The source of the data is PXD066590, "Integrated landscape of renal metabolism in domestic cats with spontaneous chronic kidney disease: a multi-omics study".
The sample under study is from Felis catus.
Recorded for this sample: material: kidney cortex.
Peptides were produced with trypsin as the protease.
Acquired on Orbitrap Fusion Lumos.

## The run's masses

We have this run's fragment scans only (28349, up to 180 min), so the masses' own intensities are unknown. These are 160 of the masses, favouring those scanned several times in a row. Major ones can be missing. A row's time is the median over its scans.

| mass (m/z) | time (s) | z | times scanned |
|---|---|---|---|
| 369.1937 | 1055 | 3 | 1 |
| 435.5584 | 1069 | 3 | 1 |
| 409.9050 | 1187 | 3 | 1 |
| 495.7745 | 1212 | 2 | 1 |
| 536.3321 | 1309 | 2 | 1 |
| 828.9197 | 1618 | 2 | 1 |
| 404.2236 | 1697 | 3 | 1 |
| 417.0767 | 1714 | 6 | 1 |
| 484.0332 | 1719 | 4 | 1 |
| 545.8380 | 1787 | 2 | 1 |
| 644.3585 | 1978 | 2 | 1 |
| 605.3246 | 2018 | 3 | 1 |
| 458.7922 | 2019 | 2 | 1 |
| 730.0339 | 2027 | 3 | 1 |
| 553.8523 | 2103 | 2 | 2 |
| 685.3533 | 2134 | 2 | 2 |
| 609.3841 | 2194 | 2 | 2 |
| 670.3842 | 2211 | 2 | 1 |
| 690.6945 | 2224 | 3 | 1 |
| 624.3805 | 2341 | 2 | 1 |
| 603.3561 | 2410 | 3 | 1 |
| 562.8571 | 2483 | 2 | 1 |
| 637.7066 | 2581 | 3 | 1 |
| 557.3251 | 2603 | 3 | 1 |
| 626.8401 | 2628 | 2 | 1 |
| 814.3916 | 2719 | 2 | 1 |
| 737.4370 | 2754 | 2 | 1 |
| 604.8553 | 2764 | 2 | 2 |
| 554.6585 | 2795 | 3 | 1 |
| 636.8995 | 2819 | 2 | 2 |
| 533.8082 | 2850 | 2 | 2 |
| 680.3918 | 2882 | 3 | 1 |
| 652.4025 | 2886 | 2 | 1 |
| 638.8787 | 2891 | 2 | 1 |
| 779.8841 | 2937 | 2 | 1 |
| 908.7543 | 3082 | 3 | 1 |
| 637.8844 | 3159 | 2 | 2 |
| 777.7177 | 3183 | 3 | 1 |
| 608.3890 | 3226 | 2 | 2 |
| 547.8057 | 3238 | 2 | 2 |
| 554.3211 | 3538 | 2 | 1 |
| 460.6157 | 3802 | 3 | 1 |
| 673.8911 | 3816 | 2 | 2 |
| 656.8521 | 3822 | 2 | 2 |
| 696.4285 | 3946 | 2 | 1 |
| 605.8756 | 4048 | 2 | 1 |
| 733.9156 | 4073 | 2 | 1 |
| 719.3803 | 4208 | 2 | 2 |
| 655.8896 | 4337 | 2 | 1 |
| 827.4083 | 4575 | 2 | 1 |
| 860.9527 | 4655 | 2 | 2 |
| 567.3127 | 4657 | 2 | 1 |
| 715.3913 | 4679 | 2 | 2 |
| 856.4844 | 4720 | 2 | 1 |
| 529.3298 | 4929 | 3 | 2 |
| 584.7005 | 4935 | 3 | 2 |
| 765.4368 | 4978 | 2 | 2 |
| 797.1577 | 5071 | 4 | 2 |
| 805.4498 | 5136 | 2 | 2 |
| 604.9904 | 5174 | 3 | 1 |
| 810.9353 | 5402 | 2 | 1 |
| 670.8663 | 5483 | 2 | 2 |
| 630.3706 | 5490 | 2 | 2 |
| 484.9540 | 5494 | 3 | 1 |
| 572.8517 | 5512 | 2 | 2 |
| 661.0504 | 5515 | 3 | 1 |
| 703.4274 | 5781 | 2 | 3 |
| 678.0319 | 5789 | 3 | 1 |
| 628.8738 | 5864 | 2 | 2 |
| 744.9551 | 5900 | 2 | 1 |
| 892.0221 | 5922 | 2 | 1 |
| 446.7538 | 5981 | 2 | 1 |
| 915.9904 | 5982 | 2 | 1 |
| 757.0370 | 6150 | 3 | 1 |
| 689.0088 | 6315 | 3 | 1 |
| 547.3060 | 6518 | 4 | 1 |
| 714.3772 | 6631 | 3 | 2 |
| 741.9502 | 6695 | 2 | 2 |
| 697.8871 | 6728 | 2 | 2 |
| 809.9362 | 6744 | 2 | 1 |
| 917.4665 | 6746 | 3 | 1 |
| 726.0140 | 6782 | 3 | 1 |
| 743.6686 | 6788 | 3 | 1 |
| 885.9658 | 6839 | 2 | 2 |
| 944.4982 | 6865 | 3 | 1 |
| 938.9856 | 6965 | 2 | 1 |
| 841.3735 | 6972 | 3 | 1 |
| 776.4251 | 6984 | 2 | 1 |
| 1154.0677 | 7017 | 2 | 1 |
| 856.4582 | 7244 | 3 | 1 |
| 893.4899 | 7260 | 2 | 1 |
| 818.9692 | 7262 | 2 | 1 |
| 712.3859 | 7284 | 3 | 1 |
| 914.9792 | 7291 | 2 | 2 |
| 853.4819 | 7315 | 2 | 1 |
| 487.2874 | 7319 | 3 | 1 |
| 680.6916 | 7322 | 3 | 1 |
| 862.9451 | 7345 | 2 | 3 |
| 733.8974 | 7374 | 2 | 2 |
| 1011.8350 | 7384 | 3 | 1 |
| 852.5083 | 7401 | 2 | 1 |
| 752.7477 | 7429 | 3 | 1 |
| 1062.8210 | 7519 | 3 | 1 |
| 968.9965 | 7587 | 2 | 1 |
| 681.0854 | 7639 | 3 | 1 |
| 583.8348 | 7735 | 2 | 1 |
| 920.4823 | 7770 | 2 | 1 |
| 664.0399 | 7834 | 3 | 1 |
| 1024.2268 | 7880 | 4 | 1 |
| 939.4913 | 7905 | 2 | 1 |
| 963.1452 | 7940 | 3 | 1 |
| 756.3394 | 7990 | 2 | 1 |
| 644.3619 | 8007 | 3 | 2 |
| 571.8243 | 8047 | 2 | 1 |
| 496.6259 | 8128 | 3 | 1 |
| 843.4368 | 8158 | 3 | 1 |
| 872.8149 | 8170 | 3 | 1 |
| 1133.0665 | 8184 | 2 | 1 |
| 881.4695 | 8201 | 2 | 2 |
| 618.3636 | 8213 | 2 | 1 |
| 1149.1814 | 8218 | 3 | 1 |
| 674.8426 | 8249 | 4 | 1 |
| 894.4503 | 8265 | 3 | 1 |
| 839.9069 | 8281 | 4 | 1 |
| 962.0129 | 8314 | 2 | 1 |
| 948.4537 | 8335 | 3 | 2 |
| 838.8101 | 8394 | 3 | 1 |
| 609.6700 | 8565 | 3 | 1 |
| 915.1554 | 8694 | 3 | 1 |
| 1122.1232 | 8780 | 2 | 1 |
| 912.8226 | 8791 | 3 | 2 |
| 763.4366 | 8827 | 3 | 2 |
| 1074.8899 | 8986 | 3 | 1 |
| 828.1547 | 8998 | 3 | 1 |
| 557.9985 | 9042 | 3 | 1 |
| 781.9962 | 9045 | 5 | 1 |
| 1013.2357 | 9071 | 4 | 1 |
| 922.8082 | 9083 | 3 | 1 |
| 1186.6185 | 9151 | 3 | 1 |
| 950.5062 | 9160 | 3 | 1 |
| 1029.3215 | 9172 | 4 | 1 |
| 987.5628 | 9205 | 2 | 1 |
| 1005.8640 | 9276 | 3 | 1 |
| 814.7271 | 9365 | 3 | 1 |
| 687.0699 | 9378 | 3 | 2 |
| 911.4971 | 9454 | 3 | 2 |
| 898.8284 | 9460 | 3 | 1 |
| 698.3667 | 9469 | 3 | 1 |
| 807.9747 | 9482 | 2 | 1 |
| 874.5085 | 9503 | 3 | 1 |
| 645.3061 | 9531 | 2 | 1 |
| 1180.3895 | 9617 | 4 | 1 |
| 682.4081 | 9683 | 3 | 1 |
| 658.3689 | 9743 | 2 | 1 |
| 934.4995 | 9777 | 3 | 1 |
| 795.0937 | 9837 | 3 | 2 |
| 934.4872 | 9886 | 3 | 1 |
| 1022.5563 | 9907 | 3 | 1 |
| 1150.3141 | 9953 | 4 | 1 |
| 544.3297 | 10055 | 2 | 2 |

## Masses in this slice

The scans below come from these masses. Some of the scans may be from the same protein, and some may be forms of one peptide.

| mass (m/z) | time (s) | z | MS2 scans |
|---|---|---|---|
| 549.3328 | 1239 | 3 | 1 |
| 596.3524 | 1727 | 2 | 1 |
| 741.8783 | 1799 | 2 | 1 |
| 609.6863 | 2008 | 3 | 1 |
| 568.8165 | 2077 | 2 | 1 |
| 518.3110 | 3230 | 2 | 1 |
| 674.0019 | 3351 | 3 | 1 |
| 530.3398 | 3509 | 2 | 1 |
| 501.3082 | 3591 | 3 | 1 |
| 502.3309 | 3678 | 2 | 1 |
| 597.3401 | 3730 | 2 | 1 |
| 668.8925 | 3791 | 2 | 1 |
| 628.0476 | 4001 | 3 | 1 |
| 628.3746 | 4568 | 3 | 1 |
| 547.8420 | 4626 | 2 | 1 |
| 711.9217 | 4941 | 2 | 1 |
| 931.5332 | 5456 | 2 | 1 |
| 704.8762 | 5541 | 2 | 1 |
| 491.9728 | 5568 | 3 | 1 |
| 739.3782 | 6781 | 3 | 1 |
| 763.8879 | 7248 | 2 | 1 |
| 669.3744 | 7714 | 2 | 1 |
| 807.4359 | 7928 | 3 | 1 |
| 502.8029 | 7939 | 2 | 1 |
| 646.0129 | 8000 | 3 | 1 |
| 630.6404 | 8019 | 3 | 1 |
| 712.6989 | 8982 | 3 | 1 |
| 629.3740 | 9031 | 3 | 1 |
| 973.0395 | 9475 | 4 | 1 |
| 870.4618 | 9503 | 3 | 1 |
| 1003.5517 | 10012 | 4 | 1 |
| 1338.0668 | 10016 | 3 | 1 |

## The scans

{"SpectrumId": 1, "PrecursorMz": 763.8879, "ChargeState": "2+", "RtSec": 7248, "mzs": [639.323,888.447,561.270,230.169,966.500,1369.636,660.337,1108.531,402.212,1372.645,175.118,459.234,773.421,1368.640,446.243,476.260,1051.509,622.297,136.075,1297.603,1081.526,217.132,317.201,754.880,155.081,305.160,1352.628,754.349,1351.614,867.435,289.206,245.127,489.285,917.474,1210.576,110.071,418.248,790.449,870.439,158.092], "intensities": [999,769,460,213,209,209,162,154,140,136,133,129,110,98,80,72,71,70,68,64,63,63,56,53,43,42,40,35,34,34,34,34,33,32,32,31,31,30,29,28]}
Best match: [TMT6plex]-SEDVLDYGPFR
Reliability: 99%
Explained peaks:
136.08,imm. Y
155.08,int(GP)
158.09,y1-17
175.12,y1
217.13,int(PF-28)
230.17,tag ion
245.13,int(PF)
289.21,a1
305.16,y2-17
317.20,b1
402.21,y3-17
418.25,a2
446.24,b2
459.23,y4-17
476.26,y4
561.27,b3
622.30,y5-17
639.32,y5
660.34,b4
754.35,y6
754.88,p-18^2+
773.42,b5
867.44,y7
870.44,b6-18
888.45,b6
966.50,y8
1051.51,b7
1081.53,y9
1108.53,b8
1210.58,y10

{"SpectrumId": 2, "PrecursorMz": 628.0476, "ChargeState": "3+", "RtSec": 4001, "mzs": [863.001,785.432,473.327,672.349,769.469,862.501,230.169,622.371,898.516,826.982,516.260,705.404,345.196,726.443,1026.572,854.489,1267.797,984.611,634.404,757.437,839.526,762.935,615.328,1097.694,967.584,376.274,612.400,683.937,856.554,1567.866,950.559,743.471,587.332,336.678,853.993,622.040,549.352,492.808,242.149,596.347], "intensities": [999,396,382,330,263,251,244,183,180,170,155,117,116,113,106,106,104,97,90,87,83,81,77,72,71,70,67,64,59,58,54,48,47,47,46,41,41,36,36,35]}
Best match: [TMT6plex]-DGNVGLIQLNRPK[TMT6plex]
Reliability: 99%
Explained peaks:
230.17,tag ion
242.15,int(IQ)
345.20,b1
376.27,y1
473.33,y2
492.81,y6^2+
516.26,b3
549.35,y7^2+
587.33,a4
612.40,y3-17
615.33,b4
622.04,p-18^3+
622.37,p-17^3+
634.40,y9^2+
672.35,b5
683.94,y10^2+
705.40,b11^2+
726.44,y4-17
743.47,y4
757.44,a6
769.47,y12^2+
785.43,b6
839.53,y5-17
856.55,y5
898.52,b7
967.58,y6-17
984.61,y6
1026.57,b8
1097.69,y7
1267.80,y9

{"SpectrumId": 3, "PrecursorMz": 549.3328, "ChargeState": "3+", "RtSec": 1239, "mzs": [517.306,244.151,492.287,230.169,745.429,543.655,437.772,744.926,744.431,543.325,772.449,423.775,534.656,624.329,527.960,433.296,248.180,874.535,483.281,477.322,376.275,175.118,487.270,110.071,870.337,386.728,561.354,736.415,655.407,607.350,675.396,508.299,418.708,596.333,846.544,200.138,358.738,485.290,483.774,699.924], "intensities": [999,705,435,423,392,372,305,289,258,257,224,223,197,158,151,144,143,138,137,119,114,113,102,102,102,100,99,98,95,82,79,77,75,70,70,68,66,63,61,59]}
Best match: [TMT6plex]-K[TMT6plex]EGTPNQGK[TMT6plex]
Reliability: 99%
Explained peaks:
230.17,tag ion
358.74,b2^2+
376.28,y1
386.73,y5^2+
433.30,y2
437.77,b4^2+
543.33,b6^2+
543.66,p-17^3+
561.35,y3
607.35,b7^2+
675.40,y4
772.45,y5
846.54,a4
874.54,b4

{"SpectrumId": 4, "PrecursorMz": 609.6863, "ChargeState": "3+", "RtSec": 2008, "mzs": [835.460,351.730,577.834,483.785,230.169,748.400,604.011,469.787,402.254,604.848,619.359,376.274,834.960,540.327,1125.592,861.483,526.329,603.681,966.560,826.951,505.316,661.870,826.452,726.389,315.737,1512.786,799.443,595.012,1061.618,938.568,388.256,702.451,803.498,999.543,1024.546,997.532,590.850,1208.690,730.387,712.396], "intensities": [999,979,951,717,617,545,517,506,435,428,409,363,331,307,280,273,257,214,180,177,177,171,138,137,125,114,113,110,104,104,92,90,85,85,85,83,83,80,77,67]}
Best match: [TMT6plex]-K[TMT6plex]DTYIENEK[TMT6plex]
Reliability: 99%
Explained peaks:
230.17,tag ion
351.73,b2^2+
376.27,y1
402.25,b3^2+
483.79,b4^2+
505.32,y2
540.33,b5^2+
603.68,p-18^3+
604.01,p-17^3+
604.85,b6^2+
619.36,y3
661.87,b7^2+
702.45,b2
726.39,b8^2+
730.39,y4-18
748.40,y4
803.50,b3
861.48,y5
938.57,a4
966.56,b4
1024.55,y6
1125.59,y7
1208.69,b6

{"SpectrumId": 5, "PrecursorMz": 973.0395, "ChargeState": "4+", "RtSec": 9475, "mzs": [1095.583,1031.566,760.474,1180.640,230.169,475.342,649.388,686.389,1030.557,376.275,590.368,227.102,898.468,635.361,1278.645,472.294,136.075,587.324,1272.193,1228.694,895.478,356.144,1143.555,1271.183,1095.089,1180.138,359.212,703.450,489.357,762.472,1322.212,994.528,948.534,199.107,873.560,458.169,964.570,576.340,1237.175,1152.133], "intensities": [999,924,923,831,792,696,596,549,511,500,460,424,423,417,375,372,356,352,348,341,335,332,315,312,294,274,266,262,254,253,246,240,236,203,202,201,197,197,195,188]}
Best match: none found

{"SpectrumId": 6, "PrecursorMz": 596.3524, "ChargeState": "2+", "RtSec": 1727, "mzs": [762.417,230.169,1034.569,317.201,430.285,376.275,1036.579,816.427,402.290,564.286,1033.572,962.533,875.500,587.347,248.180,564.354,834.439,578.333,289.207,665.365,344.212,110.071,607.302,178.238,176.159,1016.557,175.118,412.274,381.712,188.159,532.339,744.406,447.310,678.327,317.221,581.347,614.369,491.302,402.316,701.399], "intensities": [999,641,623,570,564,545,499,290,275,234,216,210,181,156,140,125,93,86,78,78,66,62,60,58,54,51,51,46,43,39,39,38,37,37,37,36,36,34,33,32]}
Best match: [TMT6plex]-SLPSSDK[TMT6plex]
Reliability: 99%
Explained peaks:
230.17,tag ion
289.21,a1
317.20,b1
376.28,y1
381.71,y5^2+
402.29,a2
412.27,b2-18
430.29,b2
491.30,y2
578.33,y3
587.35,p-18^2+
614.37,b4
665.37,y4
701.40,b5
744.41,y5-18
762.42,y5
816.43,b6
875.50,y6

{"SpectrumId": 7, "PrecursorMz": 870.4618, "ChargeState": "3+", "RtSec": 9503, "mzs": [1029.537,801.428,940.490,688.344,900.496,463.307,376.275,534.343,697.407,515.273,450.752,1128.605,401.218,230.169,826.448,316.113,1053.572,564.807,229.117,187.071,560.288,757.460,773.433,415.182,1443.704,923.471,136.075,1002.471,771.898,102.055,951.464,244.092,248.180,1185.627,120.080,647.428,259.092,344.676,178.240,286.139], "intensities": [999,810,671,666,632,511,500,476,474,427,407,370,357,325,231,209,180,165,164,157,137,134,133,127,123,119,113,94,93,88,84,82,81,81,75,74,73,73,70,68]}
Best match: [TMT6plex]-NSEQIVEVGEELINEYASK[TMT6plex]
Reliability: 99%
Explained peaks:
102.06,imm. E
136.08,imm. Y
187.07,int(GE)
229.12,int(VE)
230.17,tag ion
244.09,int(NE)
259.09,int(EE)
286.14,int(EVG)
316.11,int(GEE)
376.28,y1
415.18,int(EVGE)
463.31,y2
534.34,y3
560.29,b3
688.34,b4
697.41,y4
773.43,a5
801.43,b5
826.45,y5
900.50,b6
923.47,y6-17
940.49,y6
1029.54,b7
1053.57,y7
1128.61,b8
1185.63,b9
1443.70,b11

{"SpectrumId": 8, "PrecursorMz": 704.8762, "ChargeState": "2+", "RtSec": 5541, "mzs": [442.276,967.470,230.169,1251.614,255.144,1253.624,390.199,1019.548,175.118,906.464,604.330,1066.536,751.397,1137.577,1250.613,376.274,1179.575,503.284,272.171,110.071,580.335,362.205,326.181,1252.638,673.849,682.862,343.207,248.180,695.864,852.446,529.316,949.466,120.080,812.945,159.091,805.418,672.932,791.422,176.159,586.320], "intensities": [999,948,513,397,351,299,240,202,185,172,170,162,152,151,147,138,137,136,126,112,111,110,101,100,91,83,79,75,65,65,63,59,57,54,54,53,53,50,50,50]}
Best match: [TMT6plex]-C[Carbamidomethyl]LTFTDVAPR
Reliability: 99%
Explained peaks:
120.08,imm. F
175.12,y1
230.17,tag ion
255.14,y2-17
272.17,y2
326.18,y3-17
343.21,y3
362.21,a1
390.20,b1
442.28,y4
503.28,b2
586.32,b3-18
604.33,b3
695.86,p-18^2+
751.40,b4
805.42,y7
852.45,b5
906.46,y8
949.47,b6-18
967.47,b6
1019.55,y9
1066.54,b7
1137.58,b8

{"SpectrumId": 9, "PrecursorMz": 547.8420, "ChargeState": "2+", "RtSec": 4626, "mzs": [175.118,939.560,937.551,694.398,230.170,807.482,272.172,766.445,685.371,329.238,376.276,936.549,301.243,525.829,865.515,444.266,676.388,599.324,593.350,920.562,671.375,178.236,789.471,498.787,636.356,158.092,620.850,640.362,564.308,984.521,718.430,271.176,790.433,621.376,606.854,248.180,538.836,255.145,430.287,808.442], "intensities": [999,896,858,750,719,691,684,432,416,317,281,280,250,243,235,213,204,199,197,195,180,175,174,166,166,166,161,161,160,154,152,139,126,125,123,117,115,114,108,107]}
Best match: [TMT6plex]-VTYTLLR
Reliability: 99%
Explained peaks:
158.09,y1-17
175.12,y1
230.17,tag ion
271.18,y2-17
301.24,a1
329.24,b1
430.29,b2
538.84,p-18^2+
593.35,b3
676.39,b4-18
694.40,b4
766.45,y6
789.47,b5-18
807.48,b5
920.56,b6

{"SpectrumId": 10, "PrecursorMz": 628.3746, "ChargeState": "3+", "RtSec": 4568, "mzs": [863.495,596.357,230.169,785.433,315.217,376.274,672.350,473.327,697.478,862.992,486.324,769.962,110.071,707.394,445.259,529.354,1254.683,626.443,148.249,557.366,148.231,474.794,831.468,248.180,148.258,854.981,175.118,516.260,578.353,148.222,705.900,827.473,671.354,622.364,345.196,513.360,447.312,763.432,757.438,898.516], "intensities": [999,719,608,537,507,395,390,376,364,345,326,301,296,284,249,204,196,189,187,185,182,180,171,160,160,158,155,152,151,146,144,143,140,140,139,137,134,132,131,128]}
Compared with scan 2, the neutral mass is about 0.98 Da heavier. The peaks in common include scan 2's b1, b3, b5, b6, b7, y1 and y2. Moved by the same mass, divided by the ion's charge: that scan's b11^2+ to 705.90, y12^2+ to 769.96.
Best match: [TMT6plex]-DGNVGLIQLN[Deamidated]RPK[TMT6plex]
Reliability: 95%
Explained peaks:
230.17,tag ion
315.22,y3^2+
345.20,b1
376.27,y1
473.33,y2
516.26,b3
622.36,p-18^3+
672.35,b5
705.90,b11^2+
757.44,a6
769.96,y12^2+
785.43,b6
898.52,b7
1254.68,b10

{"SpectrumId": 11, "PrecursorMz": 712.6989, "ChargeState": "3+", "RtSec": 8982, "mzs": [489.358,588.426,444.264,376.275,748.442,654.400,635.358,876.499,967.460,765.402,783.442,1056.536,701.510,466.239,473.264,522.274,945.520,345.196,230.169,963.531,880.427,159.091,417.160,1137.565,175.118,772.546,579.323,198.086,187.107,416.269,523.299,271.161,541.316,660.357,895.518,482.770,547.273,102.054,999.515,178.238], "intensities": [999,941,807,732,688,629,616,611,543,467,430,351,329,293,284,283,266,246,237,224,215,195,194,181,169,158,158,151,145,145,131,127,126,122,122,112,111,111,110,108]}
Best match: [TMT6plex]-DVPLETDGLSDWLYQR
Reliability: 99%
Explained peaks:
102.05,imm. E
159.09,imm. W
175.12,y1
230.17,tag ion
345.20,b1
416.27,a2
444.26,b2
466.24,y3
541.32,b3
579.32,y4
654.40,b4
765.40,y5
783.44,b5
880.43,y6
967.46,y7
999.52,b7
1056.54,b8
1137.57,y9
Probably co-isolated: [TMT6plex]-YEILQSVDDAAIVIK[TMT6plex], 3+, precursor 712.42. Ions: y1 376.28, y2 489.36, b2 522.27, y3 588.43, b3 635.36, y4 701.51, b4 748.44, y5 772.55, b5 876.50, b6 963.53

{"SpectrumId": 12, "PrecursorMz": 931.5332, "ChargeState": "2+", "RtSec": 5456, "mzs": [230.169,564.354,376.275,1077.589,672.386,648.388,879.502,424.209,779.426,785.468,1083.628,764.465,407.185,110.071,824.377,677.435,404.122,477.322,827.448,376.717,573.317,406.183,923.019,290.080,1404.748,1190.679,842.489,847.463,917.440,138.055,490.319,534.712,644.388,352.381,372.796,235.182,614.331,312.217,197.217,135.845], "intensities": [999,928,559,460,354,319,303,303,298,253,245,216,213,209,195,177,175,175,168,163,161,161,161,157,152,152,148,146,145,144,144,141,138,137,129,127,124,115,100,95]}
Best match: [TMT6plex]-AGQSVIGLQMGTNK[TMT6plex]
Reliability: 99%
Explained peaks:
230.17,tag ion
376.28,y1
490.32,y2
573.32,b4
644.39,a5
648.39,y4
672.39,b5
779.43,y5
785.47,b6
842.49,b7
923.02,p-17^2+
1077.59,y8
1083.63,b9
1190.68,y9

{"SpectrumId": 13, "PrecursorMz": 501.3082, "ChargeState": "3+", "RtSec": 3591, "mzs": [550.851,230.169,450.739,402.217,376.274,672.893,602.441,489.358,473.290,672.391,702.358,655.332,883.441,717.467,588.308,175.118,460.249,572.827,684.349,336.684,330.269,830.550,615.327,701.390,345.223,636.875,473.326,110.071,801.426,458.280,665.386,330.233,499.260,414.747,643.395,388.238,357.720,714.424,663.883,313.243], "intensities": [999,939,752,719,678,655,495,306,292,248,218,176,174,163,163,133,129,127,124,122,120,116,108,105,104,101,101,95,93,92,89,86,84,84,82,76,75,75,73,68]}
Best match: [TMT6plex]-GDNRLDLLK[TMT6plex]
Reliability: 99%
Explained peaks:
230.17,tag ion
336.68,b4^2+
376.27,y1
402.22,b2
450.74,b6^2+
489.36,y2
499.26,int(DNRL)
550.85,y7^2+
602.44,y3
655.33,b4-17
717.47,y4
830.55,y5
883.44,b6-17

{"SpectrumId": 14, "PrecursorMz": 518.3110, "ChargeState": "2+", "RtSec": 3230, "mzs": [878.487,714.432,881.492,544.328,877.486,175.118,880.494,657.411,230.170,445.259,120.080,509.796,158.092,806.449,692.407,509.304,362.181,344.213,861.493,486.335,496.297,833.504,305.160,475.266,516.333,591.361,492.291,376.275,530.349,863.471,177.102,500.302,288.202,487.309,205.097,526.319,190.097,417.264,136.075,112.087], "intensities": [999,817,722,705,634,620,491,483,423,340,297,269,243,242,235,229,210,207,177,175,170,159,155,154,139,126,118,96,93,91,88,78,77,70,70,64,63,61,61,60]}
Best match: [TMT6plex]-NTVLGFR
Reliability: 99%
Explained peaks:
112.09,imm. R-17
120.08,imm. F
158.09,y1-17
175.12,y1
177.10,int(GF-28)
205.10,int(GF)
230.17,tag ion
305.16,y2-17
344.21,b1
362.18,y3-17
417.26,a2
445.26,b2
475.27,y4-17
492.29,y4
509.30,p-18^2+
509.80,p-17^2+
516.33,a3
526.32,b3-18
544.33,b3
591.36,y5
657.41,b4
692.41,y6
714.43,b5
833.50,a6
861.49,b6

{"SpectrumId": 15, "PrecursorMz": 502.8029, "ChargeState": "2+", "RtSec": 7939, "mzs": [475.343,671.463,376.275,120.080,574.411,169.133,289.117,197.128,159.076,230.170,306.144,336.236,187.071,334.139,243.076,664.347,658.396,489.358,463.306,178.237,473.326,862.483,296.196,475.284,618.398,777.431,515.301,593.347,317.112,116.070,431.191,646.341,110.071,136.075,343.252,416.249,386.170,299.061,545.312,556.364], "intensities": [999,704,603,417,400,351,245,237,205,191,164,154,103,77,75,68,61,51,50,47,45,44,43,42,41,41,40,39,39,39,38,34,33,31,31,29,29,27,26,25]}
Best match: unidentified

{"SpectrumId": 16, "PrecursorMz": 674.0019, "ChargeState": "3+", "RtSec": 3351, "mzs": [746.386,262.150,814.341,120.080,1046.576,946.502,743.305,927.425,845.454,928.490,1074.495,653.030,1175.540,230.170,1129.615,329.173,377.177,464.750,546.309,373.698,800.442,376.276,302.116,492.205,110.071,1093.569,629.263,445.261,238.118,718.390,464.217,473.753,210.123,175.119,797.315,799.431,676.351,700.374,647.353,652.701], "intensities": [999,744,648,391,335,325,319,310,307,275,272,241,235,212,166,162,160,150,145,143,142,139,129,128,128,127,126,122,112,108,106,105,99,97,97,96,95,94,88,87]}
Best match: [TMT6plex]-SQTEAVTFLANHDDSR
Reliability: 99%
Explained peaks:
110.07,imm. H
120.08,imm. F
175.12,y1
230.17,tag ion
262.15,y2
377.18,y3
445.26,b2
464.22,y8^2+
492.21,y4
546.31,b3
629.26,y5
718.39,a5
743.31,y6
746.39,b5
797.32,y7-17
814.34,y7
845.45,b6
927.43,y8
928.49,b7-18
946.50,b7
1074.50,y9
1093.57,b8
1175.54,y10

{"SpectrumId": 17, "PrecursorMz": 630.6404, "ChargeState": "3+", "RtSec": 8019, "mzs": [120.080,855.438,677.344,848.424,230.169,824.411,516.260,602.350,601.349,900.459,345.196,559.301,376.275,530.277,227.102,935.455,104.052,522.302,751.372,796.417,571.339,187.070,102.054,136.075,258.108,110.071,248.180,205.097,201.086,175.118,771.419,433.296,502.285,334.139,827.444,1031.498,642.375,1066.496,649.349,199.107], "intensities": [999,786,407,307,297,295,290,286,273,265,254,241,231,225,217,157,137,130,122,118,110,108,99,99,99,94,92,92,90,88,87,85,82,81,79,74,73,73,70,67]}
Best match: [TMT6plex]-NGEFFMSPNDFVTR
Reliability: 99%
Explained peaks:
102.05,imm. E
104.05,imm. M
120.08,imm. F
175.12,y1
230.17,tag ion
334.14,int(GEF)
502.29,a3
522.30,y4
530.28,b3
649.35,a4
677.34,b4
751.37,y6
796.42,a5
824.41,b5
848.42,y7
935.46,y8
1066.50,y9

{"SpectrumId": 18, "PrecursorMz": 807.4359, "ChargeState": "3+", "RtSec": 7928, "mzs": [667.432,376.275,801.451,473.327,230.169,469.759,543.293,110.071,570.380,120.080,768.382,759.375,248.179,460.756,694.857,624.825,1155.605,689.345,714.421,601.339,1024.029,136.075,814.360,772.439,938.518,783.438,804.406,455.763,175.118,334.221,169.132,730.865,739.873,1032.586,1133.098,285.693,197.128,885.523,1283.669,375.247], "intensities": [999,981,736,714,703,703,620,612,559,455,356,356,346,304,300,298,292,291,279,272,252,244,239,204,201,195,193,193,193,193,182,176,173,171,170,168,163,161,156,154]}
Best match: [TMT6plex]-EELLSHFYETGAFPPPK[TMT6plex]
Reliability: 99%
Explained peaks:
110.07,imm. H
120.08,imm. F
136.08,imm. Y
230.17,tag ion
285.69,y3^2+
334.22,y4^2+
376.28,y1
460.76,b6-18^2+
469.76,b6^2+
473.33,y2
543.29,b7^2+
570.38,y3
601.34,b3
624.83,b8^2+
667.43,y4
689.35,b9^2+
714.42,b4
730.87,b10-18^2+
739.87,b10^2+
759.38,b11-18^2+
768.38,b11^2+
783.44,b5-18
801.45,b5
938.52,b6

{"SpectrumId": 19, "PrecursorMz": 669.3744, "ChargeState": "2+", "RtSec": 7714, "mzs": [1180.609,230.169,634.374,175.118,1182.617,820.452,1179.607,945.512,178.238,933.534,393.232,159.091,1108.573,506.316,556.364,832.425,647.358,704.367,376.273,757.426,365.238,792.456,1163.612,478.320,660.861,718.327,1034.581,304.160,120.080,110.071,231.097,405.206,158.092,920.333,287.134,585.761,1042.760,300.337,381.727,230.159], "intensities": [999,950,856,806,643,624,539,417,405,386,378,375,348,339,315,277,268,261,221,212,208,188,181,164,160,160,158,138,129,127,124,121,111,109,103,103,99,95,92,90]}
Best match: [TMT6plex]-YLQWLTER
Reliability: 99%
Explained peaks:
158.09,y1-17
159.09,imm. W
175.12,y1
230.17,tag ion
231.10,int(TE)
287.13,y2-17
304.16,y2
365.24,a1
393.23,b1
405.21,y3
478.32,a2
506.32,b2
634.37,b3
660.86,p-17^2+
704.37,y5
792.46,a4
820.45,b4
832.43,y6
933.53,b5
945.51,y7
1034.58,b6
1163.61,b7

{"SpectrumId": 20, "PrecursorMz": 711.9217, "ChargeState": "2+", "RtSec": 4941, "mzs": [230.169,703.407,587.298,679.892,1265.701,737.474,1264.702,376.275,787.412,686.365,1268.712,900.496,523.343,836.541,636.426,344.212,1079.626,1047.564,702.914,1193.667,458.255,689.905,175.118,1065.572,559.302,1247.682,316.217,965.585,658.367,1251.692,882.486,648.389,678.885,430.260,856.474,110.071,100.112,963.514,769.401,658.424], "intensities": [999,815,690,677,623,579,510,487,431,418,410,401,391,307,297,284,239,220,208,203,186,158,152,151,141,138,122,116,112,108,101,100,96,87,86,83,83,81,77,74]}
Best match: [TMT6plex]-NNEVTLFK[TMT6plex]
Reliability: 99%
Explained peaks:
230.17,tag ion
316.22,a1
344.21,b1
376.28,y1
430.26,a2
458.26,b2
523.34,y2
559.30,a3
587.30,b3
636.43,y3
658.37,a4
686.37,b4
702.91,p-18^2+
703.41,p-17^2+
737.47,y4
769.40,b5-18
787.41,b5
836.54,y5
882.49,b6-18
900.50,b6
965.59,y6
1047.56,b7
1079.63,y7

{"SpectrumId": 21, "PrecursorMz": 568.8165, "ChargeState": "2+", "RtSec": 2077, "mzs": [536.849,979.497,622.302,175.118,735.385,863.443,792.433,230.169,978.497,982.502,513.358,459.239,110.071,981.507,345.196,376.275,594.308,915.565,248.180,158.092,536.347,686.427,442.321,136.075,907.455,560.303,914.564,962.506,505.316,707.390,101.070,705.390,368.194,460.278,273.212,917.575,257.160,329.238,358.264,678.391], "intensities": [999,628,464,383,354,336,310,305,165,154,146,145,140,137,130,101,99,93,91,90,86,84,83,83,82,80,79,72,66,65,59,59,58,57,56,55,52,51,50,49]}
Best match: [TMT6plex]-DNYIQVR
Reliability: 99%
Explained peaks:
101.07,imm. Q
136.08,imm. Y
158.09,y1-17
175.12,y1
230.17,tag ion
257.16,y2-17
345.20,b1
459.24,b2
560.30,p-17^2+
594.31,a3
622.30,b3
678.39,y5
707.39,a4
735.39,b4
792.43,y6
863.44,b5
962.51,b6

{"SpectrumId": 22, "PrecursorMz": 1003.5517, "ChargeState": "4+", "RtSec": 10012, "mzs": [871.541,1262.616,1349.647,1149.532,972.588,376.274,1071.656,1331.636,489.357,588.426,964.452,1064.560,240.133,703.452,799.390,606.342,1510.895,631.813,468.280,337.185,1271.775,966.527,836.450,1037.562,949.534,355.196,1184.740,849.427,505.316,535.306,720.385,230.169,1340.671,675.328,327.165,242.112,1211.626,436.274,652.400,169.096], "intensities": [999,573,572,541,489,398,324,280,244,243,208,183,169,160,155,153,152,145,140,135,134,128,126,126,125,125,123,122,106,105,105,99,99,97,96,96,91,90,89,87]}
Best match: [TMT6plex]-ASFANEDGQISPGSLLLAGAIAGMPAASLVTPADVIK[TMT6plex]
Reliability: 99%
Explained peaks:
169.10,int(PA)
230.17,tag ion
240.13,int(PAA)
242.11,int(SPG)
327.17,int(PAAS)
355.20,int(ISPG)
376.27,y1
436.27,y6^2+
468.28,int(PGSLL)
489.36,y2
535.31,b3
588.43,y3
606.34,b4
703.45,y4
720.39,b5
849.43,b6
871.54,y6
964.45,b7
972.59,y7
1071.66,y8
1149.53,b9
1184.74,y9
1262.62,b10
1271.78,y10
1331.64,b11-18
1349.65,b11
1510.90,y13

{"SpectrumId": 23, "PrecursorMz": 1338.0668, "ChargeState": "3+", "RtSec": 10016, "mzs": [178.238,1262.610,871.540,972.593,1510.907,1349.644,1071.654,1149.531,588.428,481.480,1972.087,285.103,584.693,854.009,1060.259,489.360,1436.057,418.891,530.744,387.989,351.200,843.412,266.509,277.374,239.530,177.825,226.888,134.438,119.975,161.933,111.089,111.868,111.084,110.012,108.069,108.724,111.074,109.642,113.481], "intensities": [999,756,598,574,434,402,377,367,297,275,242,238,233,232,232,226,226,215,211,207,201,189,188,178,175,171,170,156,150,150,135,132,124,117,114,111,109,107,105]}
Best match: [TMT6plex]-ASFANEDGQISPGSLLLAGAIAGMPAASLVTPADVIK[TMT6plex] at M+1
Reliability: 90%
Explained peaks:
489.36,y2
588.43,y3
871.54,y6
972.59,y7
1071.65,y8
1149.53,b9
1262.61,b10
1349.64,b11
1510.91,y13

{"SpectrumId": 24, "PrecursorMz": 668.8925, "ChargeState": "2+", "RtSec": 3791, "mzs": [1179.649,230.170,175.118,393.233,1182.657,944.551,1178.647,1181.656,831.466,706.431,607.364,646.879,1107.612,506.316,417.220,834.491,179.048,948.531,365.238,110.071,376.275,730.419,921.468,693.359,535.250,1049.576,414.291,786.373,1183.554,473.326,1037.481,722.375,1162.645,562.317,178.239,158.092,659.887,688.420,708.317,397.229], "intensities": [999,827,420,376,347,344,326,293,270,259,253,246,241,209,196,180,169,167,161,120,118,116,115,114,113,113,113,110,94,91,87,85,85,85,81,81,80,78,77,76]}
Best match: [TMT6plex]-YLTVQNTIR
Reliability: 99%
Explained peaks:
158.09,y1-17
175.12,y1
230.17,tag ion
365.24,a1
393.23,b1
506.32,b2
607.36,b3
659.89,p-18^2+
688.42,b4-18
706.43,b4
730.42,y6
831.47,y7
834.49,b5
944.55,y8
948.53,b6
1049.58,b7

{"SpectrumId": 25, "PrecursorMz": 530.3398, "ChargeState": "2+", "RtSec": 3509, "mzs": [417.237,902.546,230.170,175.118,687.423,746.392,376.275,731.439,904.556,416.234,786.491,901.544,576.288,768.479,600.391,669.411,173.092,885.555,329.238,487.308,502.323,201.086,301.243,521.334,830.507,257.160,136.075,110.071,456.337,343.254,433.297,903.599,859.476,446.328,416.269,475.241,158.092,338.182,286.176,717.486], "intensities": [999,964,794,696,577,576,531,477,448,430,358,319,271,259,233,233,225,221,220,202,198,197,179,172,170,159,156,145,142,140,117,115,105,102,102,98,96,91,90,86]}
Best match: [TMT6plex]-VSALSVVR
Reliability: 99%
Explained peaks:
158.09,y1-17
175.12,y1
230.17,tag ion
257.16,y2-17
286.18,int(SVV)
301.24,a1
329.24,b1
416.27,b2
487.31,b3
521.33,p-18^2+
600.39,b4
669.41,b5-18
687.42,b5
731.44,y7
768.48,b6-18
786.49,b6
885.56,b7

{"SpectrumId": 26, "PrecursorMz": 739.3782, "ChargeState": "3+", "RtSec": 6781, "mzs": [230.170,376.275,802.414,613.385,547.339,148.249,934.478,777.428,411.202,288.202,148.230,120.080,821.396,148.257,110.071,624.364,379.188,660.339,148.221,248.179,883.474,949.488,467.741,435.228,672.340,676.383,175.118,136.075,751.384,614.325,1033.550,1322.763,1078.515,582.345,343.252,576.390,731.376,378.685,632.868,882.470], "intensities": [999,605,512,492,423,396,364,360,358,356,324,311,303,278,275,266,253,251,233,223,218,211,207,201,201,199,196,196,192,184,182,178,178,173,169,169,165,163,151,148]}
Best match: [TMT6plex]-ESVN[Deamidated]AAFEM[Oxidation]TLTEGNK[TMT6plex]
Reliability: 95%
Explained peaks:
120.08,imm. F
230.17,tag ion
376.28,y1
547.34,y3
660.34,b4
676.38,y4
731.38,b5
777.43,y5
802.41,b6
949.49,b7
1078.52,b8

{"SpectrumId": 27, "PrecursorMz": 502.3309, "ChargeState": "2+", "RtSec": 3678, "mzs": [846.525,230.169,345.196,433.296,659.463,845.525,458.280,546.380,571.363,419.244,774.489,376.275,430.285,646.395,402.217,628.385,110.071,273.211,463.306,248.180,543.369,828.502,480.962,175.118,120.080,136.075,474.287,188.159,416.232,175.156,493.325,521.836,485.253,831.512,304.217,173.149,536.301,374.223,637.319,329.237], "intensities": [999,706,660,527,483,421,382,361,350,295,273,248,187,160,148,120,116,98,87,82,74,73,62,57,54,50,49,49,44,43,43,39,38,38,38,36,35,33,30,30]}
Best match: no reliable match

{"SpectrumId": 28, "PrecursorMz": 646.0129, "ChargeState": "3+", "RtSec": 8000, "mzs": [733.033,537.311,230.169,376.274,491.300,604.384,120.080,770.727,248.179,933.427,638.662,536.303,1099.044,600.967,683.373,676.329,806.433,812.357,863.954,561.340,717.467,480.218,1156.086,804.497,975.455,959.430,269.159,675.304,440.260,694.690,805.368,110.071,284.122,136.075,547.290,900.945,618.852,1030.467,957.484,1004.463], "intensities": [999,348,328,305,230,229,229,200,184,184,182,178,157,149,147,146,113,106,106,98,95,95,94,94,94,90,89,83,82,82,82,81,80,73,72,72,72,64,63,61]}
Best match: [TMT6plex]-WMEEQAQSLIDK[TMT6plex]
Reliability: 99%
Explained peaks:
230.17,tag ion
376.27,y1
491.30,y2
547.29,b2
604.38,y3
676.33,b3
717.47,y4
804.50,y5
805.37,b4
933.43,b5
1004.46,b6

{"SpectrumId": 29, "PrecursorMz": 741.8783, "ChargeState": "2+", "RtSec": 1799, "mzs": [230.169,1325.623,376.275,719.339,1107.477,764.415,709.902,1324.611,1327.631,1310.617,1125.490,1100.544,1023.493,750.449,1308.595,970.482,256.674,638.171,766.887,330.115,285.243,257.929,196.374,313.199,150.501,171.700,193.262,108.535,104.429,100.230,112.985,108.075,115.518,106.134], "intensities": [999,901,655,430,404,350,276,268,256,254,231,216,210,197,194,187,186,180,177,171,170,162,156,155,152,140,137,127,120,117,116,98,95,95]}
Best match: [TMT6plex]-TEGSDLC[Carbamidomethyl]DK[TMT6plex]
Reliability: 90%
Explained peaks:
230.17,tag ion
376.28,y1
719.34,b5
764.42,y4
1023.49,y7
1107.48,b8

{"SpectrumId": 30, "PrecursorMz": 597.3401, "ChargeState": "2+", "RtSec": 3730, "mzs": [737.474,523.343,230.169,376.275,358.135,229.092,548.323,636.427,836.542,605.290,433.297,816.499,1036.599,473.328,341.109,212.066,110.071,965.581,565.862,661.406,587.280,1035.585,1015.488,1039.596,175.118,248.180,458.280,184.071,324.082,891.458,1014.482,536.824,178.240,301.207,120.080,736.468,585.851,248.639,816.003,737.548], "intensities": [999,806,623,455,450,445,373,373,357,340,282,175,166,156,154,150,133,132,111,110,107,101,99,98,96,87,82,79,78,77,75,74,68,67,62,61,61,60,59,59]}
Compared with scan 20, this peptide measures about 229.16 Da lighter. The peaks in common include scan 20's y1, y2, y3, y4, y5 and y6. Moved by the same mass: that scan's b2 to 229.09, b3 to 358.14.
Best match: NNEVTLFK[TMT6plex]
Reliability: 99%
Explained peaks:
120.08,imm. F
212.07,b2-17
229.09,b2
230.17,tag ion
341.11,b3-17
358.14,b3
376.28,y1
523.34,y2
636.43,y3
737.47,y4
836.54,y5
965.58,y6

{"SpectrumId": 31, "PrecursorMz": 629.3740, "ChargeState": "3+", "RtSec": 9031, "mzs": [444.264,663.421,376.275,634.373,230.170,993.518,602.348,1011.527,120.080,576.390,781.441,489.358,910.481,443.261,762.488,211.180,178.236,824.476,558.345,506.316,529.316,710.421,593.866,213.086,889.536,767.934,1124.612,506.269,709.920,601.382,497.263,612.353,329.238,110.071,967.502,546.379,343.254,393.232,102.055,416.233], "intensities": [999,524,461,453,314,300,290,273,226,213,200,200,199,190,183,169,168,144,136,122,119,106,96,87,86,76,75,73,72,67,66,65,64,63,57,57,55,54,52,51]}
Best match: [TMT6plex]-YIQFETLVSSIK[TMT6plex]
Reliability: 99%
Explained peaks:
102.06,imm. E
120.08,imm. F
230.17,tag ion
376.28,y1
393.23,b1
489.36,y2
506.32,b2
576.39,y3
634.37,b3
663.42,y4
762.49,y5
781.44,b4
910.48,b5
993.52,b6-18
1011.53,b6
1124.61,b7

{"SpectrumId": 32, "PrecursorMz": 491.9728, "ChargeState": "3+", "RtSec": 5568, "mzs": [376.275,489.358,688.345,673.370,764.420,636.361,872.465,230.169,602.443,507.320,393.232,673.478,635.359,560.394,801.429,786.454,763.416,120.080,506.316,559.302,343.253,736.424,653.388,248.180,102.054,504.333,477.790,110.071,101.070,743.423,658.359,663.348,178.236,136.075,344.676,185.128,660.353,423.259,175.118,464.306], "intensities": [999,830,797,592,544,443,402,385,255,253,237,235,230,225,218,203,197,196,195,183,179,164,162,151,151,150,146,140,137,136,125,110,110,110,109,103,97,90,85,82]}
Best match: [TMT6plex]-QSNELALLK[TMT6plex]
Reliability: 99%
Explained peaks:
101.07,imm. Q
102.05,imm. E
185.13,int(LA)
230.17,tag ion
376.28,y1
489.36,y2
559.30,b3
602.44,y3
660.35,a4
673.48,y4
688.35,b4
801.43,b5
872.47,b6

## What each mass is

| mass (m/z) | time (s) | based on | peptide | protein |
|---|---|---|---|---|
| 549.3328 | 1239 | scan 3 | [TMT6plex]-K[TMT6plex]EGTPNQGK[TMT6plex] | RRBP1 |
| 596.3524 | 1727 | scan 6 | [TMT6plex]-SLPSSDK[TMT6plex] | SLC4A4 |
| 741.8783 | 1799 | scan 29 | [TMT6plex]-TEGSDLC[Carbamidomethyl]DK[TMT6plex] | RPN1 |
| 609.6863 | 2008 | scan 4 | [TMT6plex]-K[TMT6plex]DTYIENEK[TMT6plex] | RPN1 |
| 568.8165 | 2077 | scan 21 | [TMT6plex]-DNYIQVR | ACOT9 |
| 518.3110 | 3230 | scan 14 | [TMT6plex]-NTVLGFR | DAO |
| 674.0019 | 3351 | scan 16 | [TMT6plex]-SQTEAVTFLANHDDSR | POLDIP2 |
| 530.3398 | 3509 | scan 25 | [TMT6plex]-VSALSVVR | SLC25A13 |
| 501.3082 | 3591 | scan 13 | [TMT6plex]-GDNRLDLLK[TMT6plex] | IARS1 |
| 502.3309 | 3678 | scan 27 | unknown | - |
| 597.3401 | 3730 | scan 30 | NNEVTLFK[TMT6plex] | Flavin-containing monooxygenase (A0ABI7WA93) |
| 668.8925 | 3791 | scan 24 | [TMT6plex]-YLTVQNTIR | ACOT9 |
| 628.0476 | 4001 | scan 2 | [TMT6plex]-DGNVGLIQLNRPK[TMT6plex] | Enoyl-CoA hydratase, mitochondrial (A0ABI7X9J1) |
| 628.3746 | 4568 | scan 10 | [TMT6plex]-DGNVGLIQLN[Deamidated]RPK[TMT6plex] | Enoyl-CoA hydratase, mitochondrial (A0ABI7X9J1) |
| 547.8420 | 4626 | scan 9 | [TMT6plex]-VTYTLLR | SLC4A4 |
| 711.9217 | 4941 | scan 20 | [TMT6plex]-NNEVTLFK[TMT6plex] | Flavin-containing monooxygenase (A0ABI7WA93) |
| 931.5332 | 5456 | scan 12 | [TMT6plex]-AGQSVIGLQMGTNK[TMT6plex] | CNN3 |
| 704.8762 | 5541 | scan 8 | [TMT6plex]-C[Carbamidomethyl]LTFTDVAPR | AOC1 |
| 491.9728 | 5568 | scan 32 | [TMT6plex]-QSNELALLK[TMT6plex] | a variant or close relative of RRBP1 |
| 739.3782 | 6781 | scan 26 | [TMT6plex]-ESVN[Deamidated]AAFEM[Oxidation]TLTEGNK[TMT6plex] | Enoyl-CoA hydratase, mitochondrial (A0ABI7X9J1) |
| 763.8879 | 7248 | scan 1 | [TMT6plex]-SEDVLDYGPFR | RPN1 |
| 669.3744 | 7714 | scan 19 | [TMT6plex]-YLQWLTER | DAO |
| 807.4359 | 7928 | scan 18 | [TMT6plex]-EELLSHFYETGAFPPPK[TMT6plex] | LPGAT1 |
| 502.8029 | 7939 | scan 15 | unknown | - |
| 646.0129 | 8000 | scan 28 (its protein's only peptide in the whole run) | [TMT6plex]-WMEEQAQSLIDK[TMT6plex] | SNRPC (rests on one peptide) |
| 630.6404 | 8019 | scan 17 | [TMT6plex]-NGEFFMSPNDFVTR | SLC25A13 |
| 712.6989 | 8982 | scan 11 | [TMT6plex]-DVPLETDGLSDWLYQR | LPGAT1 |
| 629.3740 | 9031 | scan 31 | [TMT6plex]-YIQFETLVSSIK[TMT6plex] | Flavin-containing monooxygenase (A0ABI7WA93) |
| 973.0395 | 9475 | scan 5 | unknown | - |
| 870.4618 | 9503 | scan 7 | [TMT6plex]-NSEQIVEVGEELINEYASK[TMT6plex] | EMC2 |
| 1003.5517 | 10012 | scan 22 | [TMT6plex]-ASFANEDGQISPGSLLLAGAIAGMPAASLVTPADVIK[TMT6plex] | SLC25A13 |
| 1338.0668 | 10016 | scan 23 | [TMT6plex]-ASFANEDGQISPGSLLLAGAIAGMPAASLVTPADVIK[TMT6plex] at M+1 | SLC25A13 |

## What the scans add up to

- Scans 1, 4 and 29: 3 peptides of Dolichyl-diphosphooligosaccharide--protein glycosyltransferase subunit 1 (RPN1, A0ABI7X082). These scans cover residues 194-204, 539-547 and 579-587 of its 607 residues.
- Scans 2, 10 and 26: 2 peptides of Enoyl-CoA hydratase, mitochondrial (A0ABI7X9J1). These scans cover residues 268-280 and 466-481 of its 514 residues.
- Scans 3 and 32: 2 peptides of Ribosome receptor lysine/proline rich domain-containing protein (RRBP1, A0ABI7VW46) or of its close relatives.
- Scans 6 and 9: 2 peptides of Anion exchange protein (SLC4A4, A0ABI7XV37). These scans cover residues 239-245 and 463-469 of its 1148 residues.
- Scans 11 and 18: 2 peptides of Lysophosphatidylglycerol acyltransferase 1 (LPGAT1, A0ABI7W739). These scans cover residues 376-391 and 396-412 of its 455 residues.
- Scans 14 and 19: 2 peptides of D-amino-acid oxidase (DAO, A0ABI8ACL7). These scans cover residues 109-115 and 144-151 of its 447 residues.
- Scans 17, 22, 23 and 25: 3 peptides of EF-hand domain-containing protein (SLC25A13, A0ABI7WB65). These scans cover residues 46-59, 484-491 and 525-561 of its 691 residues.
- Scans 20, 30 and 31: 2 peptides of Flavin-containing monooxygenase (LOC101086441, A0ABI7WA93). These scans cover residues 103-114 and 347-354 of its 532 residues.
- Scans 21 and 24: 2 peptides of HotDog ACOT-type domain-containing protein (ACOT9, A0ABI7VY20). These scans cover residues 114-122 and 376-382 of its 449 residues.